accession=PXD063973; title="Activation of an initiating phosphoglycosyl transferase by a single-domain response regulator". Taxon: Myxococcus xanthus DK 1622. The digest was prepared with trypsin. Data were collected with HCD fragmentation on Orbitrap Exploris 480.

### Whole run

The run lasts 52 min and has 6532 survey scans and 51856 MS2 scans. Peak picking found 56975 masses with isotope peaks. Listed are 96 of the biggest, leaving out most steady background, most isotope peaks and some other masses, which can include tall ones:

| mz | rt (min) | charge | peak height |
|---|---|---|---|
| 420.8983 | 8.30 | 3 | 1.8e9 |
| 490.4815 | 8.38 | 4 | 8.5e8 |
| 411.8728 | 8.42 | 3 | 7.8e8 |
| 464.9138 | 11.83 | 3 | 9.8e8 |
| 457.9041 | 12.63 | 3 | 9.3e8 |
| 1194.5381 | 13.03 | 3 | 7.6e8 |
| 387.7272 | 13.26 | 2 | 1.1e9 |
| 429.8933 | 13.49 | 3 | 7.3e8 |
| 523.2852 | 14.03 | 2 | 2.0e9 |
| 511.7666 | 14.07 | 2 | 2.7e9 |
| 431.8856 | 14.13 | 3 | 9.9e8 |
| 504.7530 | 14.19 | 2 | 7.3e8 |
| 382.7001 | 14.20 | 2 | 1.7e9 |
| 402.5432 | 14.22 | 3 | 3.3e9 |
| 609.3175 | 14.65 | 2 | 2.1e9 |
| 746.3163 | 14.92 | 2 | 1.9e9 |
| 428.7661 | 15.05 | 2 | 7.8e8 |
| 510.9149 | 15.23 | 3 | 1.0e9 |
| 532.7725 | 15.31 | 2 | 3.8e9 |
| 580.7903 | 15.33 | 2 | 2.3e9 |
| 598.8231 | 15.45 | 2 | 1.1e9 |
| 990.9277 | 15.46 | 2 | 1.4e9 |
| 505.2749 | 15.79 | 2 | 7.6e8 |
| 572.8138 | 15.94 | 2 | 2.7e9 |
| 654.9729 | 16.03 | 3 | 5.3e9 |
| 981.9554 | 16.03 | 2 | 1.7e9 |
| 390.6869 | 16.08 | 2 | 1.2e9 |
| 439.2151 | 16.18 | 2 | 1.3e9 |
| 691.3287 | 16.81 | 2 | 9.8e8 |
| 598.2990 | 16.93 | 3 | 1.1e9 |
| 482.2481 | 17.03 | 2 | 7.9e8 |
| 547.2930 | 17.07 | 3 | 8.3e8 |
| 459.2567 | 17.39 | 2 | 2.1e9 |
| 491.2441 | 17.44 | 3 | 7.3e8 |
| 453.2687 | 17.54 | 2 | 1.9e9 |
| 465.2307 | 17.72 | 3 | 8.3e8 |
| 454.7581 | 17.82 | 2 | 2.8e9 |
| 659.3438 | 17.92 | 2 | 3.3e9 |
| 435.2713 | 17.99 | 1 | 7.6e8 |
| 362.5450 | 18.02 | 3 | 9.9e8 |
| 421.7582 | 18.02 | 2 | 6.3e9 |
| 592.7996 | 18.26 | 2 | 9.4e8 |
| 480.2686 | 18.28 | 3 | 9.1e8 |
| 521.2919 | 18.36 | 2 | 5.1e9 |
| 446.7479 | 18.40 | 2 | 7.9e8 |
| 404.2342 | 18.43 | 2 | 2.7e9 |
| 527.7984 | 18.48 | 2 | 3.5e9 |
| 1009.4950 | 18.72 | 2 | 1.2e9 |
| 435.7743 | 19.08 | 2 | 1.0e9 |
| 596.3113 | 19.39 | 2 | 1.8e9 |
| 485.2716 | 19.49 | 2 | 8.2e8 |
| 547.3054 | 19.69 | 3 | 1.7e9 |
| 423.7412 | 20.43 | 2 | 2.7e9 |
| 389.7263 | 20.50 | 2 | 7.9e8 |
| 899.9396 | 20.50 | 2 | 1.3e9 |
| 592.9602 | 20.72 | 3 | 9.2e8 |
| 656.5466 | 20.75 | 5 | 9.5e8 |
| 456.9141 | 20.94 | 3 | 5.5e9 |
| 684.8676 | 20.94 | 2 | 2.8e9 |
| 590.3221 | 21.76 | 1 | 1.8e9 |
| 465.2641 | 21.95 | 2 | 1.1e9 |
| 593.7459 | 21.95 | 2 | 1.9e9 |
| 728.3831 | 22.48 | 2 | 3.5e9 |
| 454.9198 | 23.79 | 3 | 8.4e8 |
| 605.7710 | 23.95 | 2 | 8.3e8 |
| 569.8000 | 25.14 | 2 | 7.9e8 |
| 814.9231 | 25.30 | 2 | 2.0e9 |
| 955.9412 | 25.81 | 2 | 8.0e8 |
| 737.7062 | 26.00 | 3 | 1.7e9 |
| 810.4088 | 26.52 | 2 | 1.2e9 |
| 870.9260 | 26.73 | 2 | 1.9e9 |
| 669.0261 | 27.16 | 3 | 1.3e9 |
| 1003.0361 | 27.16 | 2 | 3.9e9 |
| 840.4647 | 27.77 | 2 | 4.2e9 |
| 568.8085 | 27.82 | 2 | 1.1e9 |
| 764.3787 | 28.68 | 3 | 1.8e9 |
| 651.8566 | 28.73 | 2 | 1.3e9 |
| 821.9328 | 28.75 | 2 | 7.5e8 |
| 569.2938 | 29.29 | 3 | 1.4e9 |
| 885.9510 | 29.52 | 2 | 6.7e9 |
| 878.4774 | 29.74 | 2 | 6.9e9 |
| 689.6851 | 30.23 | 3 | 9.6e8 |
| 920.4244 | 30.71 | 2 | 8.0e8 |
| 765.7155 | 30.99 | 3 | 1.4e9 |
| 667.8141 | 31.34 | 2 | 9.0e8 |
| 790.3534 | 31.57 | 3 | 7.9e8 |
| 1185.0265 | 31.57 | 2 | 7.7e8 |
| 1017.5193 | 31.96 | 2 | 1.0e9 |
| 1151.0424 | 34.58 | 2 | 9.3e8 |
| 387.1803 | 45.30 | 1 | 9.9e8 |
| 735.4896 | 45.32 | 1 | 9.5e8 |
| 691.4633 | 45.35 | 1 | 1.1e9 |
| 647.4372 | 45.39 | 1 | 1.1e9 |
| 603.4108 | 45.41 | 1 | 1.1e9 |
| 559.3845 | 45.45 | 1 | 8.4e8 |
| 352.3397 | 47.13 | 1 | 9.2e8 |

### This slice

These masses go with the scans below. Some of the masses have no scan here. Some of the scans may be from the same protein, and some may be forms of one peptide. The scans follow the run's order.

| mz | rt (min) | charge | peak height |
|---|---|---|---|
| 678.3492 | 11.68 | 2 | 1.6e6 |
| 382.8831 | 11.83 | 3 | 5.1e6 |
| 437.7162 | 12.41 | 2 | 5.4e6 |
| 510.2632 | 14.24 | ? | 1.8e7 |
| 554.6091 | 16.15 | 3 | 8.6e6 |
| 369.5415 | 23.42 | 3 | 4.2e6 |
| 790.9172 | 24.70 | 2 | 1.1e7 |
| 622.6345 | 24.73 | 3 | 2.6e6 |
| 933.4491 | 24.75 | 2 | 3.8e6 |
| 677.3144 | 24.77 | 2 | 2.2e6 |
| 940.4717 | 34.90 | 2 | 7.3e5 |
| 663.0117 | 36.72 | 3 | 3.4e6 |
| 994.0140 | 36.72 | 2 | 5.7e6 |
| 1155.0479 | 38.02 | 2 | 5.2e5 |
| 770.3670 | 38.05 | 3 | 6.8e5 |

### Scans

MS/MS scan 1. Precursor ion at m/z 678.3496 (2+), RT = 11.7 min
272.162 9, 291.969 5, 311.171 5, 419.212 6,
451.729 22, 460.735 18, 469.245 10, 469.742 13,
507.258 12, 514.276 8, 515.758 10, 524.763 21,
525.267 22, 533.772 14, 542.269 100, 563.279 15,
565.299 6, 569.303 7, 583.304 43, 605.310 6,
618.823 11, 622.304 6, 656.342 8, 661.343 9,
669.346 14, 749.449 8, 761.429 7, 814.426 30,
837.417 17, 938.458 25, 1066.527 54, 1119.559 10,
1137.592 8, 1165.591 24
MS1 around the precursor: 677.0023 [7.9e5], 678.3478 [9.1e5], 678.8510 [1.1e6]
Candidates, best first:
1) RAEGQPPTTQVAT: 99%
From: Sigma-54 dependent transcriptional regulator, Fis family (MXAN_4899, Q1D2R7)
Peak annotations:
272.162 9 y_3-18, 291.969 5 n/a, 311.171 5 n/a, 419.212 6 b_8^2,
451.729 22 n/a, 460.735 18 b_9-18^2, 469.245 10 n/a, 469.742 13 b_9^2,
507.258 12 n/a, 514.276 8 a_5, 515.758 10 n/a, 524.763 21 b_10-18^2,
525.267 22 PPTTQ internal, 533.772 14 b_10^2, 542.269 100 b_5, 563.279 15 n/a,
565.299 6 n/a, 569.303 7 n/a, 583.304 43 b_11^2, 605.310 6 n/a,
618.823 11 b_12^2, 622.304 6 b_6-17, 656.342 8 n/a, 661.343 9 n/a,
669.346 14 prec-18^2, 749.449 8 n/a, 761.429 7 n/a, 814.426 30 y_8,
837.417 17 b_8, 938.458 25 b_9, 1066.527 54 b_10, 1119.559 10 n/a,
1137.592 8 n/a, 1165.591 24 b_11

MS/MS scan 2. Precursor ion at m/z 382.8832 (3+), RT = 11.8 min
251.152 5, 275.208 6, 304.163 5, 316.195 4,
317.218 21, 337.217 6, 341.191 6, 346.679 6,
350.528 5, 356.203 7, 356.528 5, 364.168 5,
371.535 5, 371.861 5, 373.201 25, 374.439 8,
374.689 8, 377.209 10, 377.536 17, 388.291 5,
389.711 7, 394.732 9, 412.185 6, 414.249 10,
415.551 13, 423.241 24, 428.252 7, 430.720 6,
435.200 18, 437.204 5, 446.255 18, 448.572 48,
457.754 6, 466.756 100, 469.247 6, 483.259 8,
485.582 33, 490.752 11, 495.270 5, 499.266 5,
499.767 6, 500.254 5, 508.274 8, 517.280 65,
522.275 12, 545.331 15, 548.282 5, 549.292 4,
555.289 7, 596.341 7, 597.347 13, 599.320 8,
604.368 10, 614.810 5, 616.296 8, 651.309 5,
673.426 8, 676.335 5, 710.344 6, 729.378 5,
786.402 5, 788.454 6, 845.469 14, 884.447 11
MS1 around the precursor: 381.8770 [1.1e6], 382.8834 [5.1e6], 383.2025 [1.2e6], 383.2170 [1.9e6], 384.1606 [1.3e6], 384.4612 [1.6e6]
Candidates, best first:
1) LTSGDKVELGK: 99%
From: Sigma-54 dependent transcriptional regulator, Fis family (MXAN_4899, Q1D2R7)
Peak annotations:
251.152 5 n/a, 275.208 6 n/a, 304.163 5 n/a, 316.195 4 n/a,
317.218 21 y_3, 337.217 6 y_6^2, 341.191 6 n/a, 346.679 6 n/a,
350.528 5 n/a, 356.203 7 n/a, 356.528 5 n/a, 364.168 5 n/a,
371.535 5 n/a, 371.861 5 n/a, 373.201 25 n/a, 374.439 8 n/a,
374.689 8 n/a, 377.209 10 prec-17^3, 377.536 17 n/a, 388.291 5 n/a,
389.711 7 n/a, 394.732 9 y_7^2, 412.185 6 n/a, 414.249 10 n/a,
415.551 13 n/a, 423.241 24 y_8^2, 428.252 7 y_4-18, 430.720 6 n/a,
435.200 18 n/a, 437.204 5 n/a, 446.255 18 y_4, 448.572 48 n/a,
457.754 6 y_9-18^2, 466.756 100 y_9^2, 469.247 6 n/a, 483.259 8 n/a,
485.582 33 n/a, 490.752 11 n/a, 495.270 5 n/a, 499.266 5 n/a,
499.767 6 n/a, 500.254 5 n/a, 508.274 8 y_10-18^2, 517.280 65 y_10^2,
522.275 12 n/a, 545.331 15 y_5, 548.282 5 n/a, 549.292 4 n/a,
555.289 7 n/a, 596.341 7 n/a, 597.347 13 n/a, 599.320 8 n/a,
604.368 10 n/a, 614.810 5 n/a, 616.296 8 n/a, 651.309 5 n/a,
673.426 8 y_6, 676.335 5 n/a, 710.344 6 n/a, 729.378 5 n/a,
786.402 5 n/a, 788.454 6 y_7, 845.469 14 y_8, 884.447 11 n/a

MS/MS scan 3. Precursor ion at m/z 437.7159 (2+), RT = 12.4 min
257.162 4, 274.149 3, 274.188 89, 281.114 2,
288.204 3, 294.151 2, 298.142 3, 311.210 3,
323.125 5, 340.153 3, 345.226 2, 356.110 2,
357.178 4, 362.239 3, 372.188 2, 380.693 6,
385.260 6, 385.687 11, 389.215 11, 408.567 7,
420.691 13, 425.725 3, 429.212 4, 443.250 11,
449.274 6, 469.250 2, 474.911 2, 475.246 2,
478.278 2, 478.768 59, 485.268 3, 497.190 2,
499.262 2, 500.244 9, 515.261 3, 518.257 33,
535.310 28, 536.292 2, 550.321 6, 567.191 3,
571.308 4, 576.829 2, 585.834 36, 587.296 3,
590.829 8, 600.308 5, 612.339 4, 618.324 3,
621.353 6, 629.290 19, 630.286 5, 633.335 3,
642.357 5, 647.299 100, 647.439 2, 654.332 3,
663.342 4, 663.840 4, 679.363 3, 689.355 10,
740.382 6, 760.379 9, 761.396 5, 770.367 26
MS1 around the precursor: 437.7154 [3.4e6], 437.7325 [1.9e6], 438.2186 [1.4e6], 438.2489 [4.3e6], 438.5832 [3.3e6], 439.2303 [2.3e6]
Candidates, best first:
1) NLEEDVR: 99%
From: Sigma-54 dependent transcriptional regulator, Fis family (MXAN_4899, Q1D2R7)
Peak annotations:
257.162 4 y_2-17, 274.149 3 n/a, 274.188 89 y_2, 281.114 2 n/a,
288.204 3 n/a, 294.151 2 n/a, 298.142 3 n/a, 311.210 3 n/a,
323.125 5 n/a, 340.153 3 b_3-17, 345.226 2 n/a, 356.110 2 n/a,
357.178 4 b_3, 362.239 3 n/a, 372.188 2 y_3-17, 380.693 6 y_6^2,
385.260 6 n/a, 385.687 11 n/a, 389.215 11 y_3, 408.567 7 n/a,
420.691 13 n/a, 425.725 3 n/a, 429.212 4 n/a, 443.250 11 n/a,
449.274 6 n/a, 469.250 2 n/a, 474.911 2 n/a, 475.246 2 n/a,
478.278 2 n/a, 478.768 59 n/a, 485.268 3 n/a, 497.190 2 n/a,
499.262 2 n/a, 500.244 9 y_4-18, 515.261 3 n/a, 518.257 33 y_4,
535.310 28 n/a, 536.292 2 n/a, 550.321 6 n/a, 567.191 3 n/a,
571.308 4 n/a, 576.829 2 n/a, 585.834 36 n/a, 587.296 3 n/a,
590.829 8 n/a, 600.308 5 n/a, 612.339 4 n/a, 618.324 3 n/a,
621.353 6 n/a, 629.290 19 y_5-18, 630.286 5 n/a, 633.335 3 n/a,
642.357 5 n/a, 647.299 100 y_5, 647.439 2 n/a, 654.332 3 n/a,
663.342 4 n/a, 663.840 4 n/a, 679.363 3 n/a, 689.355 10 n/a,
740.382 6 n/a, 760.379 9 y_6, 761.396 5 n/a, 770.367 26 n/a

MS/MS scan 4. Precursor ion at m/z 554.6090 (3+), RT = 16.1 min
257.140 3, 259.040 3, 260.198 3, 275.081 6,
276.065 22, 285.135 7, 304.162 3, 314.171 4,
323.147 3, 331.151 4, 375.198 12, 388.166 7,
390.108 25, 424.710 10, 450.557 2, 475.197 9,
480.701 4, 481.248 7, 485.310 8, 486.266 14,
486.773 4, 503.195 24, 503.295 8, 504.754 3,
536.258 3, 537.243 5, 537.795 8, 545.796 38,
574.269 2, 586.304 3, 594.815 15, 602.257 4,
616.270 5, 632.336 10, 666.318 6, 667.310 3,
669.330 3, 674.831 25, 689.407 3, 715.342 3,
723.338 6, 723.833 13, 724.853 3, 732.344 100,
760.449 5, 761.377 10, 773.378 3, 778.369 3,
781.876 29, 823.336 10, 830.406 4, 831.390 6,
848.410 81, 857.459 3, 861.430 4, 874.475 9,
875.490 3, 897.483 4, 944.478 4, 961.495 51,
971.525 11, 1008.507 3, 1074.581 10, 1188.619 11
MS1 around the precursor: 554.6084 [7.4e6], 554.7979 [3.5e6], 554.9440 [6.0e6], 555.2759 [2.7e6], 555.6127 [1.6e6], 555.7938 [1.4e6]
Candidates, best first:
1) VVDC[+57.0215]NLISEEKAER: 99%
From: Sigma-54 dependent transcriptional regulator, Fis family (MXAN_4899, Q1D2R7)
Peak annotations:
257.140 3 n/a, 259.040 3 n/a, 260.198 3 n/a, 275.081 6 C[+57.0215]N internal,
276.065 22 DC[+57.0215] internal, 285.135 7 n/a, 304.162 3 y_2, 314.171 4 b_3,
323.147 3 n/a, 331.151 4 n/a, 375.198 12 y_3, 388.166 7 C[+57.0215]NL internal,
390.108 25 DC[+57.0215]N internal, 424.710 10 y_7^2, 450.557 2 n/a, 475.197 9 n/a,
480.701 4 n/a, 481.248 7 y_8^2, 485.310 8 n/a, 486.266 14 y_4-17,
486.773 4 n/a, 503.195 24 DC[+57.0215]NL internal, 503.295 8 y_4, 504.754 3 n/a,
536.258 3 n/a, 537.243 5 n/a, 537.795 8 y_9^2, 545.796 38 n/a,
574.269 2 n/a, 586.304 3 y_10-17^2, 594.815 15 y_10^2, 602.257 4 n/a,
616.270 5 n/a, 632.336 10 y_5, 666.318 6 y_11-17^2, 667.310 3 n/a,
669.330 3 n/a, 674.831 25 y_11^2, 689.407 3 n/a, 715.342 3 n/a,
723.338 6 y_12-18^2, 723.833 13 y_12-17^2, 724.853 3 n/a, 732.344 100 y_12^2,
760.449 5 n/a, 761.377 10 y_6, 773.378 3 n/a, 778.369 3 n/a,
781.876 29 y_13^2, 823.336 10 n/a, 830.406 4 y_7-18, 831.390 6 y_7-17,
848.410 81 y_7, 857.459 3 n/a, 861.430 4 n/a, 874.475 9 n/a,
875.490 3 n/a, 897.483 4 n/a, 944.478 4 y_8-17, 961.495 51 y_8,
971.525 11 n/a, 1008.507 3 n/a, 1074.581 10 y_9, 1188.619 11 y_10

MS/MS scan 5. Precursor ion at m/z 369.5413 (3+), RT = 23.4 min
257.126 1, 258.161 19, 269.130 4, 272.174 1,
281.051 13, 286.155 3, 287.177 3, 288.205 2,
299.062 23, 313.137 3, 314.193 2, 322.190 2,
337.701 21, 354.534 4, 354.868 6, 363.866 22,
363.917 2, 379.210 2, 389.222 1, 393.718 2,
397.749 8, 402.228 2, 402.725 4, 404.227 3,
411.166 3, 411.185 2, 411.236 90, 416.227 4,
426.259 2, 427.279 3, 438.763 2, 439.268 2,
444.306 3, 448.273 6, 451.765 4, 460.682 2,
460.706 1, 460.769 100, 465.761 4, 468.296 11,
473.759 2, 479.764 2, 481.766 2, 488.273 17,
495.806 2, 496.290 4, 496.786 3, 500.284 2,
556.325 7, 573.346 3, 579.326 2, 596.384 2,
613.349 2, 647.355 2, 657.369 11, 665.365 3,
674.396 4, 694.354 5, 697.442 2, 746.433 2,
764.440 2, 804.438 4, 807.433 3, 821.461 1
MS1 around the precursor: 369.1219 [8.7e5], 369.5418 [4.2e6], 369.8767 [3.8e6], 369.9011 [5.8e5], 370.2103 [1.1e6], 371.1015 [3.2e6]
Candidates, best first:
1) WVFTELRR: 99%
From: Sigma-54 dependent transcriptional regulator, Fis family (MXAN_4899, Q1D2R7)
Peak annotations:
257.126 1 n/a, 258.161 19 a_2, 269.130 4 n/a, 272.174 1 n/a,
281.051 13 n/a, 286.155 3 b_2, 287.177 3 y_4^2, 288.205 2 n/a,
299.062 23 n/a, 313.137 3 n/a, 314.193 2 y_2-17, 322.190 2 n/a,
337.701 21 y_5^2, 354.534 4 n/a, 354.868 6 n/a, 363.866 22 prec-17^3,
363.917 2 n/a, 379.210 2 n/a, 389.222 1 n/a, 393.718 2 n/a,
397.749 8 n/a, 402.228 2 y_6-18^2, 402.725 4 y_6-17^2, 404.227 3 n/a,
411.166 3 n/a, 411.185 2 n/a, 411.236 90 y_6^2, 416.227 4 n/a,
426.259 2 n/a, 427.279 3 y_3-17, 438.763 2 n/a, 439.268 2 n/a,
444.306 3 y_3, 448.273 6 n/a, 451.765 4 y_7-18^2, 460.682 2 n/a,
460.706 1 n/a, 460.769 100 y_7^2, 465.761 4 n/a, 468.296 11 n/a,
473.759 2 n/a, 479.764 2 n/a, 481.766 2 n/a, 488.273 17 n/a,
495.806 2 n/a, 496.290 4 n/a, 496.786 3 n/a, 500.284 2 TELR internal,
556.325 7 y_4-17, 573.346 3 y_4, 579.326 2 n/a, 596.384 2 n/a,
613.349 2 n/a, 647.355 2 n/a, 657.369 11 y_5-17, 665.365 3 n/a,
674.396 4 y_5, 694.354 5 n/a, 697.442 2 n/a, 746.433 2 n/a,
764.440 2 n/a, 804.438 4 y_6-17, 807.433 3 n/a, 821.461 1 y_6

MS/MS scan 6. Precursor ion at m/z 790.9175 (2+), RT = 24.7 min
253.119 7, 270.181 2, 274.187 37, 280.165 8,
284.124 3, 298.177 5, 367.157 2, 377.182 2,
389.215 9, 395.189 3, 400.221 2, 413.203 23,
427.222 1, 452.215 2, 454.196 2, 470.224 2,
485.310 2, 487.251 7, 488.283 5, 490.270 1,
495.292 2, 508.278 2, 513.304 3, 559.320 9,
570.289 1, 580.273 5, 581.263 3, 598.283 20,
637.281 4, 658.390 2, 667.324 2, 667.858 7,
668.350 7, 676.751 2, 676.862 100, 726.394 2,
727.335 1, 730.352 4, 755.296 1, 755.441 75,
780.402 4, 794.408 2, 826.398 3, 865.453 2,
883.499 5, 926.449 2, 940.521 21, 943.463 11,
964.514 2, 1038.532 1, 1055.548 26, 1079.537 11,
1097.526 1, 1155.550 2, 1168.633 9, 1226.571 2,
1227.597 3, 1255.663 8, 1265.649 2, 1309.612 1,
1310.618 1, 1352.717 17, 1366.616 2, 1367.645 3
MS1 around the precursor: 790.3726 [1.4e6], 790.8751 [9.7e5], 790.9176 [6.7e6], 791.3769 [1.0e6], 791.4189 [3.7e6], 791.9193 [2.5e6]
Candidates, best first:
1) EVPSLDGQPVAVDVR: 99%
From: Sigma-54 dependent transcriptional regulator, Fis family (MXAN_4899, Q1D2R7)
Peak annotations:
253.119 7 n/a, 270.181 2 VAV internal, 274.187 37 y_2, 280.165 8 n/a,
284.124 3 n/a, 298.177 5 a_3, 367.157 2 n/a, 377.182 2 n/a,
389.215 9 y_3, 395.189 3 b_4-18, 400.221 2 n/a, 413.203 23 b_4,
427.222 1 n/a, 452.215 2 n/a, 454.196 2 n/a, 470.224 2 PSLDG internal,
485.310 2 n/a, 487.251 7 n/a, 488.283 5 y_4, 490.270 1 n/a,
495.292 2 n/a, 508.278 2 b_5-18, 513.304 3 n/a, 559.320 9 y_5,
570.289 1 n/a, 580.273 5 n/a, 581.263 3 n/a, 598.283 20 PSLDGQ internal,
637.281 4 n/a, 658.390 2 y_6, 667.324 2 n/a, 667.858 7 y_13-18^2,
668.350 7 y_13-17^2, 676.751 2 n/a, 676.862 100 y_13^2, 726.394 2 y_14^2,
727.335 1 n/a, 730.352 4 n/a, 755.296 1 n/a, 755.441 75 y_7,
780.402 4 n/a, 794.408 2 n/a, 826.398 3 b_8, 865.453 2 n/a,
883.499 5 y_8, 926.449 2 n/a, 940.521 21 y_9, 943.463 11 n/a,
964.514 2 n/a, 1038.532 1 n/a, 1055.548 26 y_10, 1079.537 11 n/a,
1097.526 1 n/a, 1155.550 2 n/a, 1168.633 9 y_11, 1226.571 2 n/a,
1227.597 3 n/a, 1255.663 8 y_12, 1265.649 2 n/a, 1309.612 1 n/a,
1310.618 1 n/a, 1352.717 17 y_13, 1366.616 2 n/a, 1367.645 3 n/a

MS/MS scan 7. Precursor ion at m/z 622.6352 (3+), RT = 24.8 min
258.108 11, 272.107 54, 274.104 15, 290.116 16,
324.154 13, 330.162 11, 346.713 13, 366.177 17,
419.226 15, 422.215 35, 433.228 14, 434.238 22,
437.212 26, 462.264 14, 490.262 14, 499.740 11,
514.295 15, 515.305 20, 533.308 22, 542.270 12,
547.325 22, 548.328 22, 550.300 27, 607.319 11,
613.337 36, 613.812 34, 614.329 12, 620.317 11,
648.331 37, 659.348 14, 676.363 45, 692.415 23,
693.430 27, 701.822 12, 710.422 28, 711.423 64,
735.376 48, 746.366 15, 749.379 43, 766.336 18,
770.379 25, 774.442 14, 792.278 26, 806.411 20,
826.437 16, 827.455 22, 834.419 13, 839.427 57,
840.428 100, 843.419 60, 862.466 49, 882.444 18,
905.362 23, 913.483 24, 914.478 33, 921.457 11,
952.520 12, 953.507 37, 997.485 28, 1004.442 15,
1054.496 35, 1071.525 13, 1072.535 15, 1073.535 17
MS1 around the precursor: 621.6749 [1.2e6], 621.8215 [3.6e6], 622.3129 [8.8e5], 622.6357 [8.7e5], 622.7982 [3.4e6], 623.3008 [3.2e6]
Candidates, best first:
1) VGSDSAC[+57.0215]DLVLTDATVSR: 90%
From: Sigma-54 dependent transcriptional regulator, Fis family (MXAN_4899, Q1D2R7)
Peak annotations:
258.108 11 n/a, 272.107 54 n/a, 274.104 15 n/a, 290.116 16 n/a,
324.154 13 n/a, 330.162 11 n/a, 346.713 13 n/a, 366.177 17 n/a,
419.226 15 n/a, 422.215 35 n/a, 433.228 14 n/a, 434.238 22 n/a,
437.212 26 n/a, 462.264 14 y_4, 490.262 14 n/a, 499.740 11 n/a,
514.295 15 n/a, 515.305 20 n/a, 533.308 22 y_5, 542.270 12 n/a,
547.325 22 n/a, 548.328 22 n/a, 550.300 27 n/a, 607.319 11 n/a,
613.337 36 n/a, 613.812 34 n/a, 614.329 12 n/a, 620.317 11 n/a,
648.331 37 y_6, 659.348 14 n/a, 676.363 45 n/a, 692.415 23 n/a,
693.430 27 n/a, 701.822 12 n/a, 710.422 28 n/a, 711.423 64 n/a,
735.376 48 n/a, 746.366 15 n/a, 749.379 43 y_7, 766.336 18 n/a,
770.379 25 n/a, 774.442 14 n/a, 792.278 26 b_8, 806.411 20 n/a,
826.437 16 n/a, 827.455 22 n/a, 834.419 13 n/a, 839.427 57 n/a,
840.428 100 n/a, 843.419 60 n/a, 862.466 49 y_8, 882.444 18 n/a,
905.362 23 b_9, 913.483 24 n/a, 914.478 33 n/a, 921.457 11 n/a,
952.520 12 n/a, 953.507 37 n/a, 997.485 28 n/a, 1004.442 15 b_10,
1054.496 35 n/a, 1071.525 13 n/a, 1072.535 15 n/a, 1073.535 17 n/a

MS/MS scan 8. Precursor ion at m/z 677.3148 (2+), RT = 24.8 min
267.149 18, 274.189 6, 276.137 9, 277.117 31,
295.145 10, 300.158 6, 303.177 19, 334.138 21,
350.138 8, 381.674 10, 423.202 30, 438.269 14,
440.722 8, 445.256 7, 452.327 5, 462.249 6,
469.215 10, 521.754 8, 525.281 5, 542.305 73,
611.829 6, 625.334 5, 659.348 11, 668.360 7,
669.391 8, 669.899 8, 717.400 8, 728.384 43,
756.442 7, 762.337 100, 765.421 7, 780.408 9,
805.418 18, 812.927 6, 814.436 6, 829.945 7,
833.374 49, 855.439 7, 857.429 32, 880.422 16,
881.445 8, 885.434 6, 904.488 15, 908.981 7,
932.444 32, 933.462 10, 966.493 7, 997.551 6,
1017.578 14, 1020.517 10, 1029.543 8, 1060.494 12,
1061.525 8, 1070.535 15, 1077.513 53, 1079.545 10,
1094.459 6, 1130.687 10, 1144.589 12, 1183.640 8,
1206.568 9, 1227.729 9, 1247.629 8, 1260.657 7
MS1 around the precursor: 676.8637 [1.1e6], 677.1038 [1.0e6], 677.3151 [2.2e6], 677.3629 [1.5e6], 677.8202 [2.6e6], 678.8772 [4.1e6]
Candidates, best first:
1) FEGYEWPGNVR: 99%
From: Sigma-54 dependent transcriptional regulator, Fis family (MXAN_4899, Q1D2R7)
Peak annotations:
267.149 18 n/a, 274.189 6 y_2, 276.137 9 n/a, 277.117 31 b_2,
295.145 10 n/a, 300.158 6 n/a, 303.177 19 n/a, 334.138 21 b_3,
350.138 8 EGY internal, 381.674 10 n/a, 423.202 30 n/a, 438.269 14 n/a,
440.722 8 n/a, 445.256 7 y_4, 452.327 5 n/a, 462.249 6 n/a,
469.215 10 n/a, 521.754 8 n/a, 525.281 5 y_5-17, 542.305 73 y_5,
611.829 6 n/a, 625.334 5 n/a, 659.348 11 n/a, 668.360 7 n/a,
669.391 8 n/a, 669.899 8 n/a, 717.400 8 n/a, 728.384 43 y_6,
756.442 7 n/a, 762.337 100 n/a, 765.421 7 n/a, 780.408 9 n/a,
805.418 18 n/a, 812.927 6 n/a, 814.436 6 n/a, 829.945 7 n/a,
833.374 49 n/a, 855.439 7 n/a, 857.429 32 y_7, 880.422 16 n/a,
881.445 8 n/a, 885.434 6 n/a, 904.488 15 n/a, 908.981 7 n/a,
932.444 32 n/a, 933.462 10 n/a, 966.493 7 n/a, 997.551 6 n/a,
1017.578 14 n/a, 1020.517 10 n/a, 1029.543 8 n/a, 1060.494 12 y_9-17,
1061.525 8 n/a, 1070.535 15 n/a, 1077.513 53 y_9, 1079.545 10 n/a,
1094.459 6 n/a, 1130.687 10 n/a, 1144.589 12 n/a, 1183.640 8 n/a,
1206.568 9 y_10, 1227.729 9 n/a, 1247.629 8 n/a, 1260.657 7 n/a

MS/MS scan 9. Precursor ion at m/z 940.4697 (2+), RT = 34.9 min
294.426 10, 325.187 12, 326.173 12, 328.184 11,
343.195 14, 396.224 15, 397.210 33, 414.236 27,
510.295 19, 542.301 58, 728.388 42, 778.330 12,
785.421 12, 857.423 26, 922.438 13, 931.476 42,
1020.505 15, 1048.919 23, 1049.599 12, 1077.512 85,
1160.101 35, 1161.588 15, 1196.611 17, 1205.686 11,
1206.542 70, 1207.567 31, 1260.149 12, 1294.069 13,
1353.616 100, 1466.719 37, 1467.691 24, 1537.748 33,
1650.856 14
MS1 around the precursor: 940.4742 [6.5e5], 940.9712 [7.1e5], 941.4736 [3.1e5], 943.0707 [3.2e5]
Against scan 8, this peptide measures about 526.31 Da heavier. The peaks in common include that scan's y_5, y_6, y_7, y_9 and y_10.
Candidates, best first:
1) QTLALFEGYEWPGNVR: 99%
From: Sigma-54 dependent transcriptional regulator, Fis family (MXAN_4899, Q1D2R7)
Peak annotations:
294.426 10 n/a, 325.187 12 b_3-18, 326.173 12 b_3-17, 328.184 11 n/a,
343.195 14 b_3, 396.224 15 b_4-18, 397.210 33 b_4-17, 414.236 27 b_4,
510.295 19 b_5-17, 542.301 58 y_5, 728.388 42 y_6, 778.330 12 n/a,
785.421 12 b_7-18, 857.423 26 y_7, 922.438 13 n/a, 931.476 42 prec-18^2,
1020.505 15 y_8, 1048.919 23 n/a, 1049.599 12 n/a, 1077.512 85 y_9,
1160.101 35 n/a, 1161.588 15 n/a, 1196.611 17 n/a, 1205.686 11 n/a,
1206.542 70 y_10, 1207.567 31 n/a, 1260.149 12 n/a, 1294.069 13 n/a,
1353.616 100 y_11, 1466.719 37 y_12, 1467.691 24 n/a, 1537.748 33 y_13,
1650.856 14 y_14

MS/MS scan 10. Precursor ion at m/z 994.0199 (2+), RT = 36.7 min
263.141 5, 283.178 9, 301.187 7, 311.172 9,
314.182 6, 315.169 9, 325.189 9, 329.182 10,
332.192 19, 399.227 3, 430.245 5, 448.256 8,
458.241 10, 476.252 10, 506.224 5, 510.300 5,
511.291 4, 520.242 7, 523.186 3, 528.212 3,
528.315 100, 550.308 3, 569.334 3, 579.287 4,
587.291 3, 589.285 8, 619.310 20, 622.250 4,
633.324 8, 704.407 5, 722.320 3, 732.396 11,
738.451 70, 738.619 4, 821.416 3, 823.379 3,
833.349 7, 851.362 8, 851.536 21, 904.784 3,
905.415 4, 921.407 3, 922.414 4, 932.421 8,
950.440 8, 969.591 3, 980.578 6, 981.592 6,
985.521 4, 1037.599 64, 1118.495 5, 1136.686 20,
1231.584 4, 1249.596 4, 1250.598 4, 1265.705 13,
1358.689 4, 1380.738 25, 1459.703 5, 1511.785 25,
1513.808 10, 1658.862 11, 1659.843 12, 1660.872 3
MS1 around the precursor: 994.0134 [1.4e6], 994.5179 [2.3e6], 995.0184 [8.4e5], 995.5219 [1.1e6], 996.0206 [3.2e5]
Candidates, best first:
1) GGTLFMDEVGELPLPVQGK: 90%
From: Sigma-54 dependent transcriptional regulator, Fis family (MXAN_4899, Q1D2R7)
Peak annotations:
263.141 5 n/a, 283.178 9 n/a, 301.187 7 a_4, 311.172 9 b_4-18,
314.182 6 y_3-18, 315.169 9 y_3-17, 325.189 9 PVQ internal, 329.182 10 b_4,
332.192 19 y_3, 399.227 3 VGEL internal, 430.245 5 n/a, 448.256 8 a_5,
458.241 10 b_5-18, 476.252 10 b_5, 506.224 5 n/a, 510.300 5 y_10-18^2,
511.291 4 y_5-17, 520.242 7 n/a, 523.186 3 FMDE internal, 528.212 3 n/a,
528.315 100 y_5, 550.308 3 n/a, 569.334 3 n/a, 579.287 4 n/a,
587.291 3 n/a, 589.285 8 b_6-18, 619.310 20 n/a, 622.250 4 n/a,
633.324 8 n/a, 704.407 5 n/a, 722.320 3 b_7, 732.396 11 n/a,
738.451 70 y_7, 738.619 4 n/a, 821.416 3 y_15-17^2, 823.379 3 n/a,
833.349 7 b_8-18, 851.362 8 b_8, 851.536 21 y_8, 904.784 3 n/a,
905.415 4 n/a, 921.407 3 n/a, 922.414 4 n/a, 932.421 8 b_9-18,
950.440 8 b_9, 969.591 3 n/a, 980.578 6 y_9, 981.592 6 n/a,
985.521 4 n/a, 1037.599 64 y_10, 1118.495 5 b_11-18, 1136.686 20 n/a,
1231.584 4 b_12-18, 1249.596 4 b_12, 1250.598 4 b_12 iso1, 1265.705 13 y_12,
1358.689 4 n/a, 1380.738 25 y_13, 1459.703 5 b_14, 1511.785 25 y_14,
1513.808 10 n/a, 1658.862 11 y_15, 1659.843 12 n/a, 1660.872 3 n/a

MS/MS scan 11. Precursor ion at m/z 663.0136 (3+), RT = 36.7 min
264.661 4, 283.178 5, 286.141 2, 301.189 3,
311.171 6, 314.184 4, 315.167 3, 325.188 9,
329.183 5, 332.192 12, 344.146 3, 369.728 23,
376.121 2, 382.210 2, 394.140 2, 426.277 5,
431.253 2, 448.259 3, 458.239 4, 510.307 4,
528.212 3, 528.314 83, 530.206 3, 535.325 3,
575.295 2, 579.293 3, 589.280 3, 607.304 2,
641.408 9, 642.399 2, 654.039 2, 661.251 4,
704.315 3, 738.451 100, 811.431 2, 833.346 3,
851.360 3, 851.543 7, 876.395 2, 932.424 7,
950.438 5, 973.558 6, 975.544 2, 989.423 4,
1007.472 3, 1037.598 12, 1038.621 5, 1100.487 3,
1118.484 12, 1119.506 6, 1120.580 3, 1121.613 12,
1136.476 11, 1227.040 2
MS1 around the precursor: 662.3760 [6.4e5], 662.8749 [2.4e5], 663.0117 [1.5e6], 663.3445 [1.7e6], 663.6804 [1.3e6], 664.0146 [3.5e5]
Same neutral mass as scan 10, in a different charge state and at about the same time. The peaks in common include that scan's b_4, b_8, b_9, y_3, y_5, y_7, y_8 and y_10.
Candidates, best first:
1) GGTLFMDEVGELPLPVQGK: 99%
From: Sigma-54 dependent transcriptional regulator, Fis family (MXAN_4899, Q1D2R7)
Peak annotations:
264.661 4 y_5^2, 283.178 5 n/a, 286.141 2 EVG internal, 301.189 3 a_4,
311.171 6 b_4-18, 314.184 4 y_3-18, 315.167 3 y_3-17, 325.188 9 PVQ internal,
329.183 5 b_4, 332.192 12 y_3, 344.146 3 DEV internal, 369.728 23 y_7^2,
376.121 2 n/a, 382.210 2 PVQG internal, 394.140 2 FMD internal, 426.277 5 y_8^2,
431.253 2 n/a, 448.259 3 n/a, 458.239 4 b_5-18, 510.307 4 y_10-18^2,
528.212 3 n/a, 528.314 83 y_5, 530.206 3 n/a, 535.325 3 PLPVQ internal,
575.295 2 n/a, 579.293 3 n/a, 589.280 3 b_6-18, 607.304 2 n/a,
641.408 9 y_6, 642.399 2 n/a, 654.039 2 n/a, 661.251 4 n/a,
704.315 3 b_7-18, 738.451 100 y_7, 811.431 2 n/a, 833.346 3 b_8-18,
851.360 3 b_8, 851.543 7 y_8, 876.395 2 n/a, 932.424 7 b_9-18,
950.438 5 b_9, 973.558 6 n/a, 975.544 2 n/a, 989.423 4 n/a,
1007.472 3 n/a, 1037.598 12 y_10, 1038.621 5 n/a, 1100.487 3 n/a,
1118.484 12 b_11-18, 1119.506 6 n/a, 1120.580 3 n/a, 1121.613 12 n/a,
1136.476 11 b_11, 1227.040 2 n/a

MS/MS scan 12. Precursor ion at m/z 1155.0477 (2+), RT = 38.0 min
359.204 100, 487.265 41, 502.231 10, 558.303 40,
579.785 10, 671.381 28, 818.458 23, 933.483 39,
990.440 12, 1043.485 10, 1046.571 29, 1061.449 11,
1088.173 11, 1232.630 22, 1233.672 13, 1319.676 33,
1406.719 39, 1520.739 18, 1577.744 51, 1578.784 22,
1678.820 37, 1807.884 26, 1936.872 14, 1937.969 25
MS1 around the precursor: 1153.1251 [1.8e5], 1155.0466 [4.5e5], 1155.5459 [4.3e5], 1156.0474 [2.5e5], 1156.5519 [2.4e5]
Candidates, best first:
1) GALMEETGNSSWLDFLAQPSR: 99%
From: Sigma-54 dependent transcriptional regulator, Fis family (MXAN_4899, Q1D2R7)
Peak annotations:
359.204 100 y_3, 487.265 41 y_4, 502.231 10 b_5, 558.303 40 y_5,
579.785 10 n/a, 671.381 28 y_6, 818.458 23 y_7, 933.483 39 y_8,
990.440 12 n/a, 1043.485 10 n/a, 1046.571 29 y_9, 1061.449 11 n/a,
1088.173 11 n/a, 1232.630 22 y_10, 1233.672 13 n/a, 1319.676 33 y_11,
1406.719 39 y_12, 1520.739 18 y_13, 1577.744 51 y_14, 1578.784 22 n/a,
1678.820 37 y_15, 1807.884 26 y_16, 1936.872 14 y_17, 1937.969 25 n/a

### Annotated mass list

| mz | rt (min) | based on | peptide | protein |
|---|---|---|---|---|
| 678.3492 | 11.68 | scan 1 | RAEGQPPTTQVAT | Sigma-54 dependent transcriptional regulator, Fis family (Q1D2R7) |
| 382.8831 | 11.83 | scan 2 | LTSGDKVELGK | Sigma-54 dependent transcriptional regulator, Fis family (Q1D2R7) |
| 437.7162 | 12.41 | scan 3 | NLEEDVR | Sigma-54 dependent transcriptional regulator, Fis family (Q1D2R7) |
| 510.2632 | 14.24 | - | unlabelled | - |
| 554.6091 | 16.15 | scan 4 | VVDC[+57.0215]NLISEEKAER | Sigma-54 dependent transcriptional regulator, Fis family (Q1D2R7) |
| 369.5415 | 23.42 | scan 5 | WVFTELRR | Sigma-54 dependent transcriptional regulator, Fis family (Q1D2R7) |
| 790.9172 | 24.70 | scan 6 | EVPSLDGQPVAVDVR | Sigma-54 dependent transcriptional regulator, Fis family (Q1D2R7) |
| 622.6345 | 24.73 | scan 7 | VGSDSAC[+57.0215]DLVLTDATVSR | Sigma-54 dependent transcriptional regulator, Fis family (Q1D2R7) |
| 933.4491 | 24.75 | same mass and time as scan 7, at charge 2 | VGSDSAC[+57.0215]DLVLTDATVSR | Sigma-54 dependent transcriptional regulator, Fis family (Q1D2R7) |
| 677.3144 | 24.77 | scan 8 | FEGYEWPGNVR | Sigma-54 dependent transcriptional regulator, Fis family (Q1D2R7) |
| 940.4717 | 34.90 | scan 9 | QTLALFEGYEWPGNVR | Sigma-54 dependent transcriptional regulator, Fis family (Q1D2R7) |
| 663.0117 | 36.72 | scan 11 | GGTLFMDEVGELPLPVQGK | Sigma-54 dependent transcriptional regulator, Fis family (Q1D2R7) |
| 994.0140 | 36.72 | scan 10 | GGTLFMDEVGELPLPVQGK | Sigma-54 dependent transcriptional regulator, Fis family (Q1D2R7) |
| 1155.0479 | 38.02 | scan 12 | GALMEETGNSSWLDFLAQPSR | Sigma-54 dependent transcriptional regulator, Fis family (Q1D2R7) |
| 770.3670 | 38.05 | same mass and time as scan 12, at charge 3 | GALMEETGNSSWLDFLAQPSR | Sigma-54 dependent transcriptional regulator, Fis family (Q1D2R7) |

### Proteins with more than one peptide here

- Scans 1, 2, 3, 4, 5, 6, 7, 8, 9, 10, 11 and 12: 11 peptides of Sigma-54 dependent transcriptional regulator, Fis family (MXAN_4899, Q1D2R7). These scans cover residues 49-66, 101-111, 145-152, 190-203, 228-246, 255-269, 277-283, 332-347 and 356-389 of its 459 residues.